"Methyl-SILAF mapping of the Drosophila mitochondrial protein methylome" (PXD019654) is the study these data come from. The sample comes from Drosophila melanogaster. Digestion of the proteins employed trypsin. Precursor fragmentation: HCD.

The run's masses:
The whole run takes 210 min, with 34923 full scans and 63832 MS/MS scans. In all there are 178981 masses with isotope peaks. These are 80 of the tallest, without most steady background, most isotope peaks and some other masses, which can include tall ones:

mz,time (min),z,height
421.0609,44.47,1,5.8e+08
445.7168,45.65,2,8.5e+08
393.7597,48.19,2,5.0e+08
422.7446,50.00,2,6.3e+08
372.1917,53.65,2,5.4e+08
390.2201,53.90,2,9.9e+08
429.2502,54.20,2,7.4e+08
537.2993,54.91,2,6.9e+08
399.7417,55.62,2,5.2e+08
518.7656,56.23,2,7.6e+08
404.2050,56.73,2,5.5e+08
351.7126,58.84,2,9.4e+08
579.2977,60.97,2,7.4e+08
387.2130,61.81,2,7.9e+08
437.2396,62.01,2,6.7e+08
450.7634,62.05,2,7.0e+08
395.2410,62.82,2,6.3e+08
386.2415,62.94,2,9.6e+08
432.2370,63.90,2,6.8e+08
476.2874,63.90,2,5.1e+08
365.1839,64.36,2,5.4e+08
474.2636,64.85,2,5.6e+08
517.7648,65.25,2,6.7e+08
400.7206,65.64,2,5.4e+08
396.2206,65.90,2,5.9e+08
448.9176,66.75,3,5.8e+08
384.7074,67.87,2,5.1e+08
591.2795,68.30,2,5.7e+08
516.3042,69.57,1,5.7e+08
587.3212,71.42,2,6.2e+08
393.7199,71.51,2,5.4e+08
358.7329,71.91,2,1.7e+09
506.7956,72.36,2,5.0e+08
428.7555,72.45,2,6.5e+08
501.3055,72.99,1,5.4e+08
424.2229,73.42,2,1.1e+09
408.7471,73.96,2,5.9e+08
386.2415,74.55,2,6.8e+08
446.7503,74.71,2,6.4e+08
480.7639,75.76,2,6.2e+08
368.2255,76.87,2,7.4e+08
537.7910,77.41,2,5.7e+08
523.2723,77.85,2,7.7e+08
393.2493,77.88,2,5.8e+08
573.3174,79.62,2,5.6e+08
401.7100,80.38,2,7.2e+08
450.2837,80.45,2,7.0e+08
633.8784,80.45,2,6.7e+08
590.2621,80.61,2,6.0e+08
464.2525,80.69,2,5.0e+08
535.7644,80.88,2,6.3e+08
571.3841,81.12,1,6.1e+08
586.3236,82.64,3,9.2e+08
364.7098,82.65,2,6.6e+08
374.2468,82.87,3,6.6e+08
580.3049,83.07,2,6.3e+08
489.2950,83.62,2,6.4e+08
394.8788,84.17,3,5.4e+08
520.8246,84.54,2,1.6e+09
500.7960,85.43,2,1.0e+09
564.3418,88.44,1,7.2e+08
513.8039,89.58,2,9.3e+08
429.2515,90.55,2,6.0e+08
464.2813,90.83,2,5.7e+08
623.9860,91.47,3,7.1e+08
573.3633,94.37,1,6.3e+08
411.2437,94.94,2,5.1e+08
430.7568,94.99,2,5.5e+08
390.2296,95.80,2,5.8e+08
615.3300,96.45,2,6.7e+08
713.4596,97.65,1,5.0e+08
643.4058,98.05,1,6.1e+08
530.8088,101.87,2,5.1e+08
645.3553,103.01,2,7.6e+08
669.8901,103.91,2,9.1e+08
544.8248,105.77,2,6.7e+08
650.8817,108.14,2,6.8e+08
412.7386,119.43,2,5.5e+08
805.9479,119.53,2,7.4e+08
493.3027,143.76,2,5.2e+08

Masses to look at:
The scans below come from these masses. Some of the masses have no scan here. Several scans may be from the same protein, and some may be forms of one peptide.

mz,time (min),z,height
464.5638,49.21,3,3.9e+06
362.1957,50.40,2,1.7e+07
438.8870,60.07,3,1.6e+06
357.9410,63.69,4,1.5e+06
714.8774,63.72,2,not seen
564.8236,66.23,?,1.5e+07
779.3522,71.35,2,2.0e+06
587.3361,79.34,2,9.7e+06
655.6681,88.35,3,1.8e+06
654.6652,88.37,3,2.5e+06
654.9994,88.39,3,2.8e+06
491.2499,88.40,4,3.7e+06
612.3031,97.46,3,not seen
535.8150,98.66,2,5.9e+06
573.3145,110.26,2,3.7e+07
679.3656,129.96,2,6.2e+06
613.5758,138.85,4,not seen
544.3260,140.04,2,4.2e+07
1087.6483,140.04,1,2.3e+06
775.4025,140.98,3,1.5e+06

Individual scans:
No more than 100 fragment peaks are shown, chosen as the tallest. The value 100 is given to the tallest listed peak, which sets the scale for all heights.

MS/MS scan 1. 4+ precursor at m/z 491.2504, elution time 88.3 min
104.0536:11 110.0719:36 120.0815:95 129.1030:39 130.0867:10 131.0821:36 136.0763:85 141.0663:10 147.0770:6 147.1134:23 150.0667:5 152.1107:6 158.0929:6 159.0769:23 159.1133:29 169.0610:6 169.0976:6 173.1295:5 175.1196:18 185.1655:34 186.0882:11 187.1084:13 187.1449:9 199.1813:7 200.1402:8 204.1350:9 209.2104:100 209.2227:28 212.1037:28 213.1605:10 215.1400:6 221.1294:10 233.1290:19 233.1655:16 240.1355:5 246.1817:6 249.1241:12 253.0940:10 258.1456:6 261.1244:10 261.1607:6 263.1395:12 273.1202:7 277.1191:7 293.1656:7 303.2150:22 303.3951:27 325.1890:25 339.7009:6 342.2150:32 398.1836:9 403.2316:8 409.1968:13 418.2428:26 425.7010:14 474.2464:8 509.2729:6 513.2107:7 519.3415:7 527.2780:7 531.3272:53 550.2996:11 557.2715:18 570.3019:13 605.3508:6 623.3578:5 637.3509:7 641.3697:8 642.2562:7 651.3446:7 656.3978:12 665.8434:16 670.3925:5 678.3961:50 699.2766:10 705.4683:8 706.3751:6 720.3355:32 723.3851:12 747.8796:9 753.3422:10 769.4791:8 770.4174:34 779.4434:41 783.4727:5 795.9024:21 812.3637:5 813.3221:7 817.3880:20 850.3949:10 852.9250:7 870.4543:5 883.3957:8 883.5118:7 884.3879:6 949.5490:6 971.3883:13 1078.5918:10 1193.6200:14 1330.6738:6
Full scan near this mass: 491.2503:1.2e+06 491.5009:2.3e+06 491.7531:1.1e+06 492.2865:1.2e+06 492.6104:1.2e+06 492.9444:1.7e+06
Labelled peaks: 147.11: y(1) +K | 303.22: y(2) +R | 152.11: y(2)++ | 418.24: y(3) +D | 531.33: y(4) +I | 678.40: y(5) +F | 339.70: y(5)++ | 779.44: y(6) +T | 949.55: y(8) +GL | 1078.59: y(9) +E | 1193.62: y(10) +D | 1330.67: y(11) +H | 665.84: y(11)++ | 795.90: y(13)++ +PY | 852.93: y(14)++ +N | 187.11: b(2) +VS | 258.15: b(3) +A | 884.39: b(8) | 129.10: y(1)-H2O | 130.09: y(1)-NH3 | 169.10: b(2)-H2O | 240.14: b(3)-H2O | 159.11: a(2) | 273.12: SAN internal | 398.18: PYH internal | 513.21: PYHD internal | 642.26: PYHDE internal | 699.28: PYHDEG internal | 110.07: immonium H | 120.08: immonium F | 136.08: immonium Y
Leading candidate: VSANPYHDEGLTFIDRK 99%

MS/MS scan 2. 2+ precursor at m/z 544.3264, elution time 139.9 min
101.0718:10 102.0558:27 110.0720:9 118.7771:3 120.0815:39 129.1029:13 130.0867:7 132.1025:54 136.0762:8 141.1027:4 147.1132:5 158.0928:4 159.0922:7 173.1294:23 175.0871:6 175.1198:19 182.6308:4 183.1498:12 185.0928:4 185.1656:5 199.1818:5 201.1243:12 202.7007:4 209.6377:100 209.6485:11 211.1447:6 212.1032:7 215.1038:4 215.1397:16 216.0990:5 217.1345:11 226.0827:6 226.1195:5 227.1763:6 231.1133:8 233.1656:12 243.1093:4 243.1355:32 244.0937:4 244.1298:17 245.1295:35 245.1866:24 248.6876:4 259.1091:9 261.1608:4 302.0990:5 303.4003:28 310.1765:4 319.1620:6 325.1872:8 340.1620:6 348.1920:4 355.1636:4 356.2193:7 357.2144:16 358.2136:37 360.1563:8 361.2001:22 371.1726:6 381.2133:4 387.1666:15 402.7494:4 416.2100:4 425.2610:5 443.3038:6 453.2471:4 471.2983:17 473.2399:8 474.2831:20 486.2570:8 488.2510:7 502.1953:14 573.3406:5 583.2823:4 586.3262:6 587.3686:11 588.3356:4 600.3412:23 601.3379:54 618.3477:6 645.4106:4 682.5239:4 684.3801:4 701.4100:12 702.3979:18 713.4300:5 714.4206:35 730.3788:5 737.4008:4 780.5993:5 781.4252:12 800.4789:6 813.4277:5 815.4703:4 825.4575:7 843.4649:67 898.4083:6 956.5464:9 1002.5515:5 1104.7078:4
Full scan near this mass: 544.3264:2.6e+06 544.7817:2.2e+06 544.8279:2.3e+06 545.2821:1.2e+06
Labelled peaks: 132.10: y(1) +L | 245.19: y(2) +I | 244.13: b(2) +KD | 488.25: b(4) +PF | 601.34: b(5) +I | 714.42: b(6) +L | 843.46: b(7) +E | 956.55: b(8) +I | 227.18: y(2)-H2O | 356.22: y(3)-H2O | 226.12: b(2)-H2O | 825.46: b(7)-H2O | 573.34: a(5) | 815.47: a(7) | 358.21: PFI internal | 360.16: DPF internal | 471.30: PFIL internal | 473.24: DPFI internal | 600.34: PFILE internal | 713.43: PFILEI internal | 102.06: immonium E | 120.08: immonium F
Leading candidate: KDPFILEIL 99%

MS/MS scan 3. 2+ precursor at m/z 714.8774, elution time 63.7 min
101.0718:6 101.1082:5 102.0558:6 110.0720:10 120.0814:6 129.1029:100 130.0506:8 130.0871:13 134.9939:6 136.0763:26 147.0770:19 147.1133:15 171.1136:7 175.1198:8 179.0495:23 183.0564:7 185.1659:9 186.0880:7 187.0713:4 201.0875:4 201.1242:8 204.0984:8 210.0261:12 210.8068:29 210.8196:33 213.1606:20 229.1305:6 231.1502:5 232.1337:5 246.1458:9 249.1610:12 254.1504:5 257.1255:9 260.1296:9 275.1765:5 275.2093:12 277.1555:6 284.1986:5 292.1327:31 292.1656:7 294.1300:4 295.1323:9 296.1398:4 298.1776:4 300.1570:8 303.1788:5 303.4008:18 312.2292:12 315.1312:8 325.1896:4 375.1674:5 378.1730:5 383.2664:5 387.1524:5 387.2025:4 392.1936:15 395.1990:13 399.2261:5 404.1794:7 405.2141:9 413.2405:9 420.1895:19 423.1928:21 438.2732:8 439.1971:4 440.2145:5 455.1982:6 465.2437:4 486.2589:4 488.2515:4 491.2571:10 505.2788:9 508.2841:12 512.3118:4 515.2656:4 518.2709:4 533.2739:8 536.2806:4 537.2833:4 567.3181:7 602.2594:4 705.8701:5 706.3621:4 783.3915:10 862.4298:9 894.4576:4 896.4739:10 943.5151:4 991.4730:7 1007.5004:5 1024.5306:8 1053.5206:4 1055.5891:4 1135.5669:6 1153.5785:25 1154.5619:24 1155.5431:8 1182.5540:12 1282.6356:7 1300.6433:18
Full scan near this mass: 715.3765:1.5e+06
Labelled peaks: 147.11: y(1) +K | 275.21: y(2) +K | 438.27: y(3) +Y | 567.32: y(4) +E | 783.39: y(6) +TD | 896.47: y(7) +L | 1024.53: y(8) +Q | 1153.58: y(9) +E | 1300.64: y(10) +F | 405.21: b(3) +KFE | 533.27: b(4) +Q | 862.43: b(7) +LTD | 991.47: b(8) +E | 1282.64: b(10) +YK | 129.10: y(1)-H2O | 130.09: y(1)-NH3 | 1007.50: y(8)-NH3 | 1135.57: y(9)-H2O | 387.20: b(3)-H2O | 515.27: b(4)-H2O | 101.11: a(1) | 505.28: a(4) | 705.87: precursor-H2O++ | 706.36: precursor-NH3++ | 101.07: immonium Q | 102.06: immonium E | 120.08: immonium F | 136.08: immonium Y
Leading candidate: KFEQLTDEYKK 99%

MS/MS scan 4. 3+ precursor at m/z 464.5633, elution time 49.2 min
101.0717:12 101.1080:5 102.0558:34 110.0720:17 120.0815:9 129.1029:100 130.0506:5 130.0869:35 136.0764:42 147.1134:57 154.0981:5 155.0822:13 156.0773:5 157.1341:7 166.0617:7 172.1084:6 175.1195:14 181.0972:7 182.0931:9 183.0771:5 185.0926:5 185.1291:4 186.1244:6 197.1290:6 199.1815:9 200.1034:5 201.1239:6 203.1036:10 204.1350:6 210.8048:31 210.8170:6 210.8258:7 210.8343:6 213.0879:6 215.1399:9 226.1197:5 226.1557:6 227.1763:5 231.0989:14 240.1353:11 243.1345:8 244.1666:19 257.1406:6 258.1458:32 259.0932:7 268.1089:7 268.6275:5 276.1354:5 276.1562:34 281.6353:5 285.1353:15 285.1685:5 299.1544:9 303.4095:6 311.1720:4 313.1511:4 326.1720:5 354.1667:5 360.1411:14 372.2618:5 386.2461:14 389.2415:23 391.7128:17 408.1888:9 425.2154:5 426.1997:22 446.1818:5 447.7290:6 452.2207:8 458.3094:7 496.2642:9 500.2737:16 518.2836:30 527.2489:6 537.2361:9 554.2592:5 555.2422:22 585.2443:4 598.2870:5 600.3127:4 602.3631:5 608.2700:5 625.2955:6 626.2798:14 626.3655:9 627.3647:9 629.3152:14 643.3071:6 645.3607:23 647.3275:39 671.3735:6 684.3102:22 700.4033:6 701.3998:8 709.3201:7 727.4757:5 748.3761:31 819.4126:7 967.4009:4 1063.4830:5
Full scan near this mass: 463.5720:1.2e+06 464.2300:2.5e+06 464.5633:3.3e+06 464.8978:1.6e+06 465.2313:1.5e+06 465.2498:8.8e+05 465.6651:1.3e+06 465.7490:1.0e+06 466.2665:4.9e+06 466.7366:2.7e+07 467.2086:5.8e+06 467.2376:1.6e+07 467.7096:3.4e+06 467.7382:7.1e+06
Labelled peaks: 147.11: y(1) +K | 276.16: y(2) +E | 389.24: y(3) +I | 518.28: y(4) +E | 647.33: y(5) +E | 748.38: y(6) +T | 819.41: y(7) +A | 1063.48: y(9) +DE | 200.10: b(2) +QA | 643.31: b(6) | 129.10: y(1)-H2O | 130.09: y(1)-NH3 | 258.15: y(2)-H2O | 500.27: y(4)-H2O | 629.32: y(5)-H2O | 182.09: b(2)-H2O | 183.08: b(2)-NH3 | 311.17: b(3)-NH3 | 425.22: b(4)-H2O | 426.20: b(4)-NH3 | 554.26: b(5)-H2O | 555.24: b(5)-NH3 | 625.30: b(6)-H2O | 626.28: b(6)-NH3 | 313.15: b(6)-H2O++ | 101.07: a(1) | 172.11: a(2) | 360.14: TEE internal | 101.11: immonium K | 102.06: immonium E
Leading candidate: QAKDEATEEIEK via the M+1 peak 99%

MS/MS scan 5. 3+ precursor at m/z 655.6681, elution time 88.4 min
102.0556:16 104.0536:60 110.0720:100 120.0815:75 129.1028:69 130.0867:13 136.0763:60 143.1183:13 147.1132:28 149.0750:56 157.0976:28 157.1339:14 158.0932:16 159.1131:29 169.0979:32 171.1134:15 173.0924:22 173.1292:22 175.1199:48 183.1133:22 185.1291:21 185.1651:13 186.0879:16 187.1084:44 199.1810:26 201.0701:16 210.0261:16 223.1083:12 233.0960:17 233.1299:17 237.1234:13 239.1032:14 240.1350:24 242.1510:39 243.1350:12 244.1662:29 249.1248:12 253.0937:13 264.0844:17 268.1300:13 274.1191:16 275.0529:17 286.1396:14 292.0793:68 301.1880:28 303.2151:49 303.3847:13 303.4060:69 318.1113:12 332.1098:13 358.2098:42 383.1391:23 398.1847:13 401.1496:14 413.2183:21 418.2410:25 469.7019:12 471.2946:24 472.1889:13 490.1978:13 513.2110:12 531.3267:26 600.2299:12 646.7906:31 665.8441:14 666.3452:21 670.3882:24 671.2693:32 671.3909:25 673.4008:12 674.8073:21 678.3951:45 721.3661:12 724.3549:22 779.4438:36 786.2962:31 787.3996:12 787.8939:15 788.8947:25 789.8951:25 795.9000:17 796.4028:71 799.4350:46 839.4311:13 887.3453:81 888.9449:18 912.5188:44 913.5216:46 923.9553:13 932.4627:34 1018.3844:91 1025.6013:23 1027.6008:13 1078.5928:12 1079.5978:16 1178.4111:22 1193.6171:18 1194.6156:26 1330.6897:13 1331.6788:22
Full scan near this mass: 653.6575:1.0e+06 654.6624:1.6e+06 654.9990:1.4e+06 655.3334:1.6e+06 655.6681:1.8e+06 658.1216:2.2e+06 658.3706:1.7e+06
Labelled peaks: 147.11: y(1) +K | 303.22: y(2) +R | 418.24: y(3) +D | 531.33: y(4) +I | 678.40: y(5) +F | 779.44: y(6) +T | 1078.59: y(9) +EGL | 1193.62: y(10) +D | 1330.69: y(11) +H | 665.84: y(11)++ | 795.90: y(13)++ +PY | 187.11: b(2) +VS | 129.10: y(1)-H2O | 130.09: y(1)-NH3 | 169.10: b(2)-H2O | 240.14: b(3)-H2O | 159.11: a(2) | 398.18: PYH internal | 513.21: PYHD internal | 102.06: immonium E | 110.07: immonium H | 120.08: immonium F | 136.08: immonium Y | 666.35: y(11)++ iso1 | 796.40: y(13)++ iso1 | 1079.60: y(9) iso1 | 1194.62: y(10) iso1
Leading candidate: VSANPYHDEGLTFIDRK via the M+3 peak 95%; VSAN[+0.9840]PYHDEGLTFIDRK via the M+2 peak 5%
The 1 Da shift has two readings: isotope or deamidation.

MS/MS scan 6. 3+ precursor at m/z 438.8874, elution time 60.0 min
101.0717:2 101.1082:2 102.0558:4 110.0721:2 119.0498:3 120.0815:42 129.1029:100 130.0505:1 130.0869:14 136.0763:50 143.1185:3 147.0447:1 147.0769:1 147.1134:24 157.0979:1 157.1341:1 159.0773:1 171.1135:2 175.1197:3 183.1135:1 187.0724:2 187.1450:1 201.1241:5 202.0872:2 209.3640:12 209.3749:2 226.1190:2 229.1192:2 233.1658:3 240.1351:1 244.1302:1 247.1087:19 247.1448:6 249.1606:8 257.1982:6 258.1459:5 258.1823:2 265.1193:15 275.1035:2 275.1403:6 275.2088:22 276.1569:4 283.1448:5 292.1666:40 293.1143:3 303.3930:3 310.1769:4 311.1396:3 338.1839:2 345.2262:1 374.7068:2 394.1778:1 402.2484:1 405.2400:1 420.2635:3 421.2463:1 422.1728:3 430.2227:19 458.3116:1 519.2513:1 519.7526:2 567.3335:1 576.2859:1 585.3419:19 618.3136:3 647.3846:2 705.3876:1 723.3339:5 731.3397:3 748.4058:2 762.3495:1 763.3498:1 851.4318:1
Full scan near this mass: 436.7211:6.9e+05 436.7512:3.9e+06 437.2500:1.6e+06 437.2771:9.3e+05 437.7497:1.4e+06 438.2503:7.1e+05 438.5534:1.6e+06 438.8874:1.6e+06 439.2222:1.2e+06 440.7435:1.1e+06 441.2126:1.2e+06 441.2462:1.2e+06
Labelled peaks: 147.11: y(1) +K | 276.16: y(2) +E | 723.33: y(6) | 851.43: y(7) +K | 519.25: y(9)++ +AD | 519.75: b(9)++ | 129.10: y(1)-H2O | 130.09: y(1)-NH3 | 258.15: y(2)-H2O | 249.16: a(2) | 101.07: immonium Q | 101.11: immonium K | 102.06: immonium E | 120.08: immonium F | 136.08: immonium Y
Leading candidate: YLADKGQFDEK via the M+1 peak 75%; another sequence or form 25%

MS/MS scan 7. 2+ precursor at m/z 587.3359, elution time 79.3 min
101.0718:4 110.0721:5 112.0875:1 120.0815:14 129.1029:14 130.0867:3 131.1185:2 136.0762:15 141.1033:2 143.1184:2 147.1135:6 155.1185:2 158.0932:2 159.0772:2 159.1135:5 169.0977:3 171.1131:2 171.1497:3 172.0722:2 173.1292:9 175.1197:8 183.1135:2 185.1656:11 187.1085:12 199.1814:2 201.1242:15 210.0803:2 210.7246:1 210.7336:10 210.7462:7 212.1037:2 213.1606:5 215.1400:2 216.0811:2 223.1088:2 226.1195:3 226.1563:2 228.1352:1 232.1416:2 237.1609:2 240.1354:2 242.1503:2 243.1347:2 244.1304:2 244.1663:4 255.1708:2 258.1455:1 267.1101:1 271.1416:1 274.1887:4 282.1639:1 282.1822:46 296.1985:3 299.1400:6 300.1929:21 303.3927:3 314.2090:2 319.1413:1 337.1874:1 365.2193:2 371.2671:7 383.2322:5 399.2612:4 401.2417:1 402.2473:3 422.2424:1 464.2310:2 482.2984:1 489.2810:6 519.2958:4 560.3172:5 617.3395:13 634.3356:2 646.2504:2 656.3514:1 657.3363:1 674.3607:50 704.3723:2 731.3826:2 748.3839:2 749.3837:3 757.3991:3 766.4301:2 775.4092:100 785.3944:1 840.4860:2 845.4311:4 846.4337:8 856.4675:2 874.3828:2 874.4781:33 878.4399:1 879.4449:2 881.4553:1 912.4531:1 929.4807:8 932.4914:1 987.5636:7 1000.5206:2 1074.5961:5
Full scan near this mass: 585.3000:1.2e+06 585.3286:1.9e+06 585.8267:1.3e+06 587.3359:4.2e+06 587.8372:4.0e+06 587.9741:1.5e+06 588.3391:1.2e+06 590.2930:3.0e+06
Labelled peaks: 175.12: y(1) +R | 232.14: y(2) +G | 402.25: y(4) +GL | 489.28: y(5) +S | 560.32: y(6) +A | 617.34: y(7) +G | 674.36: y(8) +G | 775.41: y(9) +T | 874.48: y(10) +V | 987.56: y(11) +L | 1074.60: y(12) +S | 187.11: b(2) +VS | 300.19: b(3) +L | 399.26: b(4) +V | 158.09: y(1)-NH3 | 656.35: y(8)-H2O | 657.34: y(8)-NH3 | 757.40: y(9)-H2O | 856.47: y(10)-H2O | 169.10: b(2)-H2O | 282.18: b(3)-H2O | 482.30: b(5)-H2O | 159.11: a(2) | 371.27: a(4) | 143.12: GL-CO internal | 159.08: TG internal | 171.11: GL internal | 173.13: SL-CO internal | 183.11: SL-H2O internal | 185.17: LV-CO internal | 201.12: SL internal | 213.16: LV internal | 228.14: GLG internal | 240.14: VTG-H2O internal | 258.15: VTG internal | 296.20: LVT-H2O internal | 314.21: LVT internal | 401.24: SLVT internal | 112.09: immonium R-NH3
Leading candidate: VSLVTGGASGLGR 99%

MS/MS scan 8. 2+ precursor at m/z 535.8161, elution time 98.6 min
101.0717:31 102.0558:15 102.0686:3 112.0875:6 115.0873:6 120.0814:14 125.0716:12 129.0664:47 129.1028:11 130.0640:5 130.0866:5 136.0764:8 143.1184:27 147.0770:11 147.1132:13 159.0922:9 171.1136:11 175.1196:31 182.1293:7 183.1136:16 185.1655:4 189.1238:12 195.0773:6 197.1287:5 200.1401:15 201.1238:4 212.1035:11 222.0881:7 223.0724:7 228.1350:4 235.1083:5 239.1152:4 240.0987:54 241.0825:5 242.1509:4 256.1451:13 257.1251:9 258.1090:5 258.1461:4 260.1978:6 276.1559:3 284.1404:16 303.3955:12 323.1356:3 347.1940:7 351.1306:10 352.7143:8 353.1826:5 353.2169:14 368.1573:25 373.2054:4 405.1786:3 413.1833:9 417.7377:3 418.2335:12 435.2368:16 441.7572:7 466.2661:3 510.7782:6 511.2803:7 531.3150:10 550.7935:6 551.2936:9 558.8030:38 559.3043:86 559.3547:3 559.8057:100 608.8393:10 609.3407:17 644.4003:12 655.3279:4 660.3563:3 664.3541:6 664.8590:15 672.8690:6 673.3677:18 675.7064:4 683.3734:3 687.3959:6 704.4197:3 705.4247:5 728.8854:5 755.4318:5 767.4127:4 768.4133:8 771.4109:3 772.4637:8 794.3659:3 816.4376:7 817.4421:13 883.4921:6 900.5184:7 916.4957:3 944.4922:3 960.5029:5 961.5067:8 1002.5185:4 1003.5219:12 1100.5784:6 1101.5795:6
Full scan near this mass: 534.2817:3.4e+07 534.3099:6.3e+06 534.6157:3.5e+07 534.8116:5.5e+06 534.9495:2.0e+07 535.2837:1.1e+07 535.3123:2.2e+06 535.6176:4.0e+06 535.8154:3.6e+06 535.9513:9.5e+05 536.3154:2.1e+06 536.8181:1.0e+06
Labelled peaks: 147.11: y(1) +K | 276.16: y(2) +E | 347.19: y(3) +A | 418.23: y(4) +A | 531.32: y(5) +L | 644.40: y(6) +L | 772.46: y(7) +Q | 900.52: y(8) +Q | 171.11: b(2) +GI | 129.10: y(1)-H2O | 130.09: y(1)-NH3 | 258.15: y(2)-H2O | 755.43: y(7)-NH3 | 883.49: y(8)-NH3 | 441.76: y(8)-H2O++ | 143.12: a(2) | 101.07: immonium Q | 102.06: immonium E
Leading candidate: GIQQLLAAEK 90%

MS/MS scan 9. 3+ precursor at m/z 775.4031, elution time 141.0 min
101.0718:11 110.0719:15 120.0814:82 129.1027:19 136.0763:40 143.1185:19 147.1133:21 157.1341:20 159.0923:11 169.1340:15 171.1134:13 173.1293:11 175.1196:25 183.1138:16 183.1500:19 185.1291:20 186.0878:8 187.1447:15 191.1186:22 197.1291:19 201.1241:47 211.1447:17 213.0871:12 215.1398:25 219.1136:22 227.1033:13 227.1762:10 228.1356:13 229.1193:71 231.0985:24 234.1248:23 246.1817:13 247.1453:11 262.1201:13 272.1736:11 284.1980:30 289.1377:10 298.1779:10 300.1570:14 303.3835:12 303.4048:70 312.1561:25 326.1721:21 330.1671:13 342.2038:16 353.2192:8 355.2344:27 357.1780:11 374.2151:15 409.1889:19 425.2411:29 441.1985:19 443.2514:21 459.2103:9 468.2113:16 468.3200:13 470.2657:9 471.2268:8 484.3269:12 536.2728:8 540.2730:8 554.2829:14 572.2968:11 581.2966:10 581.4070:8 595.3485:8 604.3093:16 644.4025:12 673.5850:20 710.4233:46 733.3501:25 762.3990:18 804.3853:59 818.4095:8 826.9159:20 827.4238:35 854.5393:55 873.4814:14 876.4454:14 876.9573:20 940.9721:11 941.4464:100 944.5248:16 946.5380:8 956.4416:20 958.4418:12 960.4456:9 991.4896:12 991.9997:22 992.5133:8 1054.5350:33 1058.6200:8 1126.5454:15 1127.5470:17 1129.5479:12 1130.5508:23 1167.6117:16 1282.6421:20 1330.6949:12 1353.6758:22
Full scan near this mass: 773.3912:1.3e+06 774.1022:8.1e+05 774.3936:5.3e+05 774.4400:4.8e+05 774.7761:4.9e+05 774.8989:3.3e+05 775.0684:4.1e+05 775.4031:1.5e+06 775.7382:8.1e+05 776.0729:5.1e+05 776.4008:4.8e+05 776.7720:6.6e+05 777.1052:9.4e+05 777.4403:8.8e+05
Labelled peaks: 175.12: y(1) +R | 374.22: y(3) +AQ | 604.31: y(5) +TE | 733.35: y(6) +E | 804.39: y(7) +A | 941.45: y(8) +H | 471.23: y(8)++ | 1054.54: y(9) +I | 1167.61: y(10) +L | 1282.64: y(11) +D | 1353.68: y(12) +A | 762.40: y(14)++ +GL | 826.92: y(15)++ +E | 876.45: y(16)++ +V | 940.97: y(17)++ +E | 991.49: y(18)++ +T | 229.12: b(2) +LD | 342.20: b(3) +L | 443.25: b(4) +T | 572.30: b(5) +E | 818.41: y(15)-NH3++ | 425.24: b(4)-H2O | 554.28: b(5)-H2O | 201.12: a(2) | 300.16: EGL internal | 312.16: DLT-H2O internal | 330.17: DLT internal | 357.18: GLAD internal | 459.21: DLTE internal | 101.07: immonium Q | 110.07: immonium H | 827.42: y(15)++ iso1 | 992.00: y(18)++ iso1
Leading candidate: LDLTEVEGLADLIHAETEAQR via the M+1 peak 99%

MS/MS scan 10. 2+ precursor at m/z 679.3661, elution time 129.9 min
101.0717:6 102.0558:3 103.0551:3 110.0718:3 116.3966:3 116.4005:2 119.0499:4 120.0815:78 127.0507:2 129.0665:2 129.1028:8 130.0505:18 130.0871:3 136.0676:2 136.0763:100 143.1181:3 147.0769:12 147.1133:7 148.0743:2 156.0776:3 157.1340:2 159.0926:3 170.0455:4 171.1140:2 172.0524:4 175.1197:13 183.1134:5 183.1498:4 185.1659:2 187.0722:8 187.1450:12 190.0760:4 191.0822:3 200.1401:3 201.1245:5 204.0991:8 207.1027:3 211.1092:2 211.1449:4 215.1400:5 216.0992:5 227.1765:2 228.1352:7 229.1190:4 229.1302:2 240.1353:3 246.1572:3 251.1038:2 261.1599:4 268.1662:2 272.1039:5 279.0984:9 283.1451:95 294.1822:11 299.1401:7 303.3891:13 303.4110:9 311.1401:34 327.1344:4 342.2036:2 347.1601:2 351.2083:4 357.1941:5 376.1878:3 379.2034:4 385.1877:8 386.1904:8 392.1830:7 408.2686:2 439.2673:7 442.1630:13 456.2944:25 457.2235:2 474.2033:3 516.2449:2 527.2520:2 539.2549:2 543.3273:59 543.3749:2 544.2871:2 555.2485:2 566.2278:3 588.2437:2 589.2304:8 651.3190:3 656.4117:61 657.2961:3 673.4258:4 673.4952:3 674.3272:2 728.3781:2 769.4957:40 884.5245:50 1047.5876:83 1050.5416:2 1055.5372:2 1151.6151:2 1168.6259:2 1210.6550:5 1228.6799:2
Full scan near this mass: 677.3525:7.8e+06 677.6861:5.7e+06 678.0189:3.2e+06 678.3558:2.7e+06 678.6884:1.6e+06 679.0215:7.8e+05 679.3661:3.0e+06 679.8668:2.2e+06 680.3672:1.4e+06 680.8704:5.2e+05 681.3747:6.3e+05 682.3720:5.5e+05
Labelled peaks: 175.12: y(1) +R | 246.16: y(2) +A | 456.29: y(4) +PI | 543.33: y(5) +S | 656.41: y(6) +L | 769.50: y(7) +L | 884.52: y(8) +D | 1047.59: y(9) +Y | 1210.66: y(10) +Y | 311.14: b(2) +FY | 474.20: b(3) +Y | 589.23: b(4) +D | 229.13: y(2)-NH3 | 439.27: y(4)-NH3 | 283.15: a(2) | 183.11: LS-H2O internal | 183.15: PI-CO internal | 201.12: LS internal | 211.14: PI internal | 227.18: LL internal | 229.12: DL internal | 251.10: YD-CO internal | 279.10: YD internal | 299.14: YY-CO internal | 327.13: YY internal | 342.20: DLL internal | 392.18: YDL internal | 442.16: YYD internal | 555.25: YYDL internal | 120.08: immonium F | 136.08: immonium Y
Leading candidate: FYYDLLSPIAR 99%

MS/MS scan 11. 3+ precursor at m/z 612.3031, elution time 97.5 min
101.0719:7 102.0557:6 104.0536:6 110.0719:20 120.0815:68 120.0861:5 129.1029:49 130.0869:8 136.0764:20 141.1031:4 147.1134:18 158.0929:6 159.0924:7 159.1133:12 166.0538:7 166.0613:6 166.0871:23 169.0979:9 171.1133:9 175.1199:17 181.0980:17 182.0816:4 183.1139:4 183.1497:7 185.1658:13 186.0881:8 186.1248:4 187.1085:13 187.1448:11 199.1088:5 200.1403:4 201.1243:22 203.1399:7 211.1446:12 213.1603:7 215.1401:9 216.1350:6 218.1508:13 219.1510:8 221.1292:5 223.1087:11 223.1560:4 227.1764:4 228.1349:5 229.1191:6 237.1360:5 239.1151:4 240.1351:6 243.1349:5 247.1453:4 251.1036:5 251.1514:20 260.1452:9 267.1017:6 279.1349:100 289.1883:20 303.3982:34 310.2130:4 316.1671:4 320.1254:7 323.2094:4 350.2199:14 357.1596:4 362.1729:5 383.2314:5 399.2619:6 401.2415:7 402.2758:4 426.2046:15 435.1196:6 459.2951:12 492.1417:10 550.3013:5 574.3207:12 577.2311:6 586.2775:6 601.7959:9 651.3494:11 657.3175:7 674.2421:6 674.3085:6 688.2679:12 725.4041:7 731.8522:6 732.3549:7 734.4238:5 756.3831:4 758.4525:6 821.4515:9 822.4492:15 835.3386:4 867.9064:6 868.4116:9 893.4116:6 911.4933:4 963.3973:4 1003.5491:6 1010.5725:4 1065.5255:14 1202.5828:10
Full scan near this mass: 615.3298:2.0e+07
Labelled peaks: 175.12: y(1) +R | 550.30: y(4) +FID | 651.35: y(5) +T | 821.45: y(7) +GL | 1065.53: y(9) +DE | 1202.58: y(10) +H | 601.80: y(10)++ | 731.85: y(12)++ +PY | 867.91: y(15)++ +SAN | 187.11: b(2) +VS | 158.09: y(1)-NH3 | 169.10: b(2)-H2O | 240.14: b(3)-H2O | 159.11: a(2) | 102.06: immonium E | 110.07: immonium H | 120.08: immonium F | 136.08: immonium Y | 732.35: y(12)++ iso1 | 822.45: y(7) iso1 | 868.41: y(15)++ iso1
Leading candidate: VSANPYHDEGLTFIDR via the M+1 peak 95%

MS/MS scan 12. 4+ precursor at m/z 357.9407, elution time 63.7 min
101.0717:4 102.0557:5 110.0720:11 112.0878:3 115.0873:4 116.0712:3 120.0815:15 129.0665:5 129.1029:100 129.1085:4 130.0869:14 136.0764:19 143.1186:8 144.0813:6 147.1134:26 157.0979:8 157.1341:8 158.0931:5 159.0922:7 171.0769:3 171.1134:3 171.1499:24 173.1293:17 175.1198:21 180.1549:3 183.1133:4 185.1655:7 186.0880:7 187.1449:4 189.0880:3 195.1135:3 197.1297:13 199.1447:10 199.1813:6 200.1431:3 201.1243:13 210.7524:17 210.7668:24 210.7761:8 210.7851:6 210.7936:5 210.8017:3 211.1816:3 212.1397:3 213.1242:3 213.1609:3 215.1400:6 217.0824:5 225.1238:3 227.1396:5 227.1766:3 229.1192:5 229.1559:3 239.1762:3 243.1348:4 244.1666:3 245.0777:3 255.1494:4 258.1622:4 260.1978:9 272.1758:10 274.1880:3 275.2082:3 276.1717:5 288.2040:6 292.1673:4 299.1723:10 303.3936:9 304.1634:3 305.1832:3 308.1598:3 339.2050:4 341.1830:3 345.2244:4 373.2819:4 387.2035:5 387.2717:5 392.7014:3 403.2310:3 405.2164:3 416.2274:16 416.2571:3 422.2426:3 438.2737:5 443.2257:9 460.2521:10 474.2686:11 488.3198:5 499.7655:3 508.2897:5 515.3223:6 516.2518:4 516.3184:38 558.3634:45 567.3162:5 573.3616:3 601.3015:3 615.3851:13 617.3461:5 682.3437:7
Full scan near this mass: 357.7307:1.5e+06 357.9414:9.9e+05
Same neutral mass as scan 3, at another charge and at about the same time. Recurring here: scan 3's b(3), y(1), y(2), y(3) and y(4).
Labelled peaks: 147.11: y(1) +K | 275.21: y(2) +K | 438.27: y(3) +Y | 567.32: y(4) +E | 682.34: y(5) +D | 276.17: b(2) +KF | 405.22: b(3) +E | 129.10: y(1)-H2O | 130.09: y(1)-NH3 | 258.16: b(2)-H2O | 387.20: b(3)-H2O | 516.25: b(4)-NH3 | 101.07: immonium Q | 102.06: immonium E | 120.08: immonium F | 136.08: immonium Y
Leading candidate: KFEQLTDEYKK 90%

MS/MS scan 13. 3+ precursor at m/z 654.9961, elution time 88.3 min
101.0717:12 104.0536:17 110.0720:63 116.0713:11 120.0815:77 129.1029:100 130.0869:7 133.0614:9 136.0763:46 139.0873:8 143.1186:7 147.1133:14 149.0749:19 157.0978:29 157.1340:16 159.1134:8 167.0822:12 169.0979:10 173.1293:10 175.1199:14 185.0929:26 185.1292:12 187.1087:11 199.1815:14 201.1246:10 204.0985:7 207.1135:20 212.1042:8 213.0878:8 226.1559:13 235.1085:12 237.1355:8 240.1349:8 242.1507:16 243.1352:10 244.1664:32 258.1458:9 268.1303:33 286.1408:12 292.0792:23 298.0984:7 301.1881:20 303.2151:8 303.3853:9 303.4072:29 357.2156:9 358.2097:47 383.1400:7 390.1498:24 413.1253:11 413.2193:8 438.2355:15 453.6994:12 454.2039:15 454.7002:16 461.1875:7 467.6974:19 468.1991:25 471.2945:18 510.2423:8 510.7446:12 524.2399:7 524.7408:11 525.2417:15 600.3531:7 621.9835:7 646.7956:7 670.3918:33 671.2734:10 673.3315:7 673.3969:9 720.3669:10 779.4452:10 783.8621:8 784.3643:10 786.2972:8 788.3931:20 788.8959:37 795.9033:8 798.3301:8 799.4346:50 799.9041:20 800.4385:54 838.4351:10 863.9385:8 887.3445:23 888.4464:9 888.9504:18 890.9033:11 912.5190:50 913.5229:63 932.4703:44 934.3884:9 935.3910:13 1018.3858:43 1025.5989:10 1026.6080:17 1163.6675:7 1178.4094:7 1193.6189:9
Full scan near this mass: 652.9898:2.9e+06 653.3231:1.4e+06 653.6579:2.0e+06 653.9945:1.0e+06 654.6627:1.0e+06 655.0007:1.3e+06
Labelled peaks: 147.11: y(1) +K | 303.22: y(2) +R | 779.45: y(6) | 1193.62: y(10) | 795.90: y(13)++ +PYH | 888.45: y(15)++ +AN | 187.11: b(2) +VS | 258.15: b(3) +A | 129.10: y(1)-H2O | 130.09: y(1)-NH3 | 169.10: b(2)-H2O | 240.13: b(3)-H2O | 159.11: a(2) | 110.07: immonium H | 120.08: immonium F | 136.08: immonium Y | 888.95: y(15)++ iso1
Leading candidate: VSANPYHDEGLTFIDRK via the M+1 peak 45%; VSAN[+0.9840]PYHDEGLTFIDRK 15%; another sequence or form 40%
The 1 Da shift has two readings: isotope or deamidation.

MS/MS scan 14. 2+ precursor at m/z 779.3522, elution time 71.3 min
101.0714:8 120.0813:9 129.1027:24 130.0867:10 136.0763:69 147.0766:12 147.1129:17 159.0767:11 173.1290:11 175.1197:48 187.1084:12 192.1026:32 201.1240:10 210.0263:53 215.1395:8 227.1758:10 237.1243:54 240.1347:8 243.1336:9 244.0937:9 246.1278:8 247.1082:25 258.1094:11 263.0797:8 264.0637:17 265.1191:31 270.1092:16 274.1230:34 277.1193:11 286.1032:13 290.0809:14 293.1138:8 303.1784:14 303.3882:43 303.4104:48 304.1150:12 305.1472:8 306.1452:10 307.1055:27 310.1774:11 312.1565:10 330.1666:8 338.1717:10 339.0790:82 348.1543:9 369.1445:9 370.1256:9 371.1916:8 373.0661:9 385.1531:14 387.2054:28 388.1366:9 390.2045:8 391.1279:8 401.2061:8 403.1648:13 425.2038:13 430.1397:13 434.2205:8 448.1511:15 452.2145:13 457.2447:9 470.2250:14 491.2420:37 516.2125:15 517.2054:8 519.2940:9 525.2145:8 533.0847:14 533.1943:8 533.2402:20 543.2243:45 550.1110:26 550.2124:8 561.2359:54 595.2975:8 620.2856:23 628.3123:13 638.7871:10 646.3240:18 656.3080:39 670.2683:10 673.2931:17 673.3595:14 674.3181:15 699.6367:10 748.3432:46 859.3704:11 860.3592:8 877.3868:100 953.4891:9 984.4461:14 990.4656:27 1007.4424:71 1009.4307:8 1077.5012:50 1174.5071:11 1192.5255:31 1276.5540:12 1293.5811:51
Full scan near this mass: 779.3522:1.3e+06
Labelled peaks: 175.12: y(1) +R | 303.18: y(2) +Q | 434.22: y(3) +M | 491.24: y(4) +G | 620.29: y(5) +E | 748.34: y(6) +Q | 877.39: y(7) +E | 990.47: y(8) +I | 1077.50: y(9) +S | 1192.53: y(10) +D | 1293.58: y(11) +T | 265.12: b(2) +YT | 859.37: y(7)-H2O | 860.36: y(7)-NH3 | 1276.55: y(11)-NH3 | 638.79: y(11)-NH3++ | 247.11: b(2)-H2O | 348.15: b(3)-H2O | 550.21: b(5)-H2O | 237.12: a(2) | 338.17: a(3) | 286.10: TDS-H2O internal | 304.12: TDS internal | 312.16: SIE-H2O internal | 330.17: SIE internal | 371.19: IEQ internal | 101.07: immonium Q | 136.08: immonium Y
Leading candidate: YTTDSIEQEGMQR 99%

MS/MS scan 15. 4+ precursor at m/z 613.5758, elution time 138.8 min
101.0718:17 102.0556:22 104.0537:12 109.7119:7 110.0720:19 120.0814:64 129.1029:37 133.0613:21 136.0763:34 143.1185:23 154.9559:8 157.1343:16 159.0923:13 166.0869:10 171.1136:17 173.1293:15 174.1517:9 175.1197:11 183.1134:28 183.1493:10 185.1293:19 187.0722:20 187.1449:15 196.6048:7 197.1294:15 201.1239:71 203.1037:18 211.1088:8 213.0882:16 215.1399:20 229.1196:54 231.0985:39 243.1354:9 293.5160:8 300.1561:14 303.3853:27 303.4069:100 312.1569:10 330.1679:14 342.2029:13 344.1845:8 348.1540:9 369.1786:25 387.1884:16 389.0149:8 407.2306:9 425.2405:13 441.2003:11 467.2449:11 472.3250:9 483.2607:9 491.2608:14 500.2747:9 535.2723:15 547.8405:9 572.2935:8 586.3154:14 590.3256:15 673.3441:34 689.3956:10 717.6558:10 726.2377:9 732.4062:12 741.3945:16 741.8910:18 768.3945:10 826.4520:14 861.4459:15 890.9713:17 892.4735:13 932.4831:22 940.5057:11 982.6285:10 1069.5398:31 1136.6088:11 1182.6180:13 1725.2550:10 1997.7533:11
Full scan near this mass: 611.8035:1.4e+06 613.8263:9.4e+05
Labelled peaks: 732.41: y(6) | 861.45: y(7) +E | 932.48: y(8) +A | 1069.54: y(9) +H | 535.27: y(9)++ | 1182.62: y(10) +I | 741.39: y(13)++ +ADL | 826.45: y(15)++ +GL | 890.97: y(16)++ +E | 940.51: y(17)++ +V | 229.12: b(2) +LD | 342.20: b(3) +L | 572.29: b(5) +TE | 129.10: y(1)-H2O | 211.11: b(2)-H2O | 425.24: b(4)-H2O | 201.12: a(2) | 300.16: EGL internal | 312.16: DLT-H2O internal | 330.17: DLT internal | 344.18: LTE internal | 101.07: immonium Q | 102.06: immonium E | 110.07: immonium H | 741.89: y(13)++ iso1
Leading candidate: LDLTEVEGLADLIHAETEAQRK 99%

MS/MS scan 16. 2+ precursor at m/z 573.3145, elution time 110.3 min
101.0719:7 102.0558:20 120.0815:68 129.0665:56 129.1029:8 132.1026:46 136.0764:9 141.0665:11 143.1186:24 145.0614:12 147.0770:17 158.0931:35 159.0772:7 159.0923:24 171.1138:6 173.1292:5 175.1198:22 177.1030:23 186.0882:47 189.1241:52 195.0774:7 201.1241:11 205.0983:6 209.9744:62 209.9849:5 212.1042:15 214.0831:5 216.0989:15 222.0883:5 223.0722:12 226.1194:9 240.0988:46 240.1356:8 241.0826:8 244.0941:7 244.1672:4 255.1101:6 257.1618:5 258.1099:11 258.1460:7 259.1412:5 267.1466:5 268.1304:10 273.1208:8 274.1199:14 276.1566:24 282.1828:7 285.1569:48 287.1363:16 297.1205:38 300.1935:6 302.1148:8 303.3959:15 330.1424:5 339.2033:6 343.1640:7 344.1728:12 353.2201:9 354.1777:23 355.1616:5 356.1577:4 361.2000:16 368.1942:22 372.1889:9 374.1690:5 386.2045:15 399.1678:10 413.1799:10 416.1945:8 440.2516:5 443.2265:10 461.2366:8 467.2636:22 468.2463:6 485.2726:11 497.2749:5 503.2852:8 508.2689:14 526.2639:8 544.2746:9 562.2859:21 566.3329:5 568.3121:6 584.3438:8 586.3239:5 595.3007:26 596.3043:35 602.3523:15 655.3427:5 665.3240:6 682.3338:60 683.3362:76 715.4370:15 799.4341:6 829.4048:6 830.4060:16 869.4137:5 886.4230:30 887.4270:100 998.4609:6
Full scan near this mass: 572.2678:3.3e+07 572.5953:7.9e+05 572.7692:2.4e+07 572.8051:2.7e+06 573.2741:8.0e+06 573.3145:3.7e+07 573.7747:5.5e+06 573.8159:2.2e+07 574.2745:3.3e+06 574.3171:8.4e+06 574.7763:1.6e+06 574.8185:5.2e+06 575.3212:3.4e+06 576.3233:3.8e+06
Labelled peaks: 132.10: y(1) +L | 189.12: y(2) +G | 276.16: y(3) +S | 461.24: y(6) +GGA | 562.29: y(7) +T | 186.09: b(2) +NA | 285.16: b(3) +V | 372.19: b(4) +S | 485.27: b(5) +L | 584.34: b(6) +V | 799.43: b(9) +TGG | 171.11: y(2)-H2O | 258.15: y(3)-H2O | 386.20: y(5)-H2O | 443.23: y(6)-H2O | 544.27: y(7)-H2O | 267.15: b(3)-H2O | 268.13: b(3)-NH3 | 354.18: b(4)-H2O | 355.16: b(4)-NH3 | 467.26: b(5)-H2O | 468.25: b(5)-NH3 | 566.33: b(6)-H2O | 158.09: a(2) | 257.16: a(3) | 216.10: TGG internal | 273.12: GGAS internal | 282.18: VSL-H2O internal | 287.14: TGGA internal | 300.19: VSL internal
Leading candidate: NAVSLVTGGASGL 99%

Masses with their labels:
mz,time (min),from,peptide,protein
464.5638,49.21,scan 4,QAKDEATEEIEK via the M+1 peak,Vha13
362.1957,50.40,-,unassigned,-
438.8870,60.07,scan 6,YLADKGQFDEK via the M+1 peak (uncertain),"FI16621p1 (H0RNE2), if the peptide is right"
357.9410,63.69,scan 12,KFEQLTDEYKK,FI16621p1 (H0RNE2)
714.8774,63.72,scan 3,KFEQLTDEYKK,FI16621p1 (H0RNE2)
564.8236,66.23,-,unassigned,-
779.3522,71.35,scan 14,YTTDSIEQEGMQR,RE57978p (Q9VC87)
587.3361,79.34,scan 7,VSLVTGGASGLGR,scu
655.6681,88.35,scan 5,VSANPYHDEGLTFIDRK via the M+3 peak,FI16621p1 (H0RNE2)
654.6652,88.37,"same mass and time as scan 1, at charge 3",VSANPYHDEGLTFIDRK,FI16621p1 (H0RNE2)
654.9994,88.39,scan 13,VSANPYHDEGLTFIDRK via the M+1 peak (only a guess),"FI16621p1 (H0RNE2), if the peptide is right"
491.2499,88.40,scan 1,VSANPYHDEGLTFIDRK,FI16621p1 (H0RNE2)
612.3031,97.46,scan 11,VSANPYHDEGLTFIDR via the M+1 peak,FI16621p1 (H0RNE2)
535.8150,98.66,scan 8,GIQQLLAAEK,Vha13
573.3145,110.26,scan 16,NAVSLVTGGASGL,scu
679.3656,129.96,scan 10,FYYDLLSPIAR,FI16621p1 (H0RNE2)
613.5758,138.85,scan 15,LDLTEVEGLADLIHAETEAQRK,RE57978p (Q9VC87)
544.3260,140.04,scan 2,KDPFILEIL,Vha13
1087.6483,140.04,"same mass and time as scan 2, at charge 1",KDPFILEIL,Vha13
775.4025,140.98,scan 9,LDLTEVEGLADLIHAETEAQR via the M+1 peak,RE57978p (Q9VC87)

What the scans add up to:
- Scans 1, 3, 5, 10, 11 and 12: 4 peptides of FI16621p1 (CG30005-RA, H0RNE2). These scans cover residues 26-36, 58-68 and 222-238 of its 247 residues. Scans 6 and 13 may belong here too.
- Scans 2, 4 and 8: 3 peptides of V-type proton ATPase subunit G (Vha13, Q9XZH6). These scans cover residues 7-16, 35-46 and 92-100 of its 117 residues.
- Scans 7 and 16: 2 peptides of 3-hydroxyacyl-CoA dehydrogenase type-2 (scu, O18404). These scans cover residues 4-18 of its 255 residues.
- Scans 9, 14 and 15: 3 peptides of RE57978p (Dmel\CG18528, Q9VC87). These scans cover residues 143-164 and 300-312 of its 493 residues.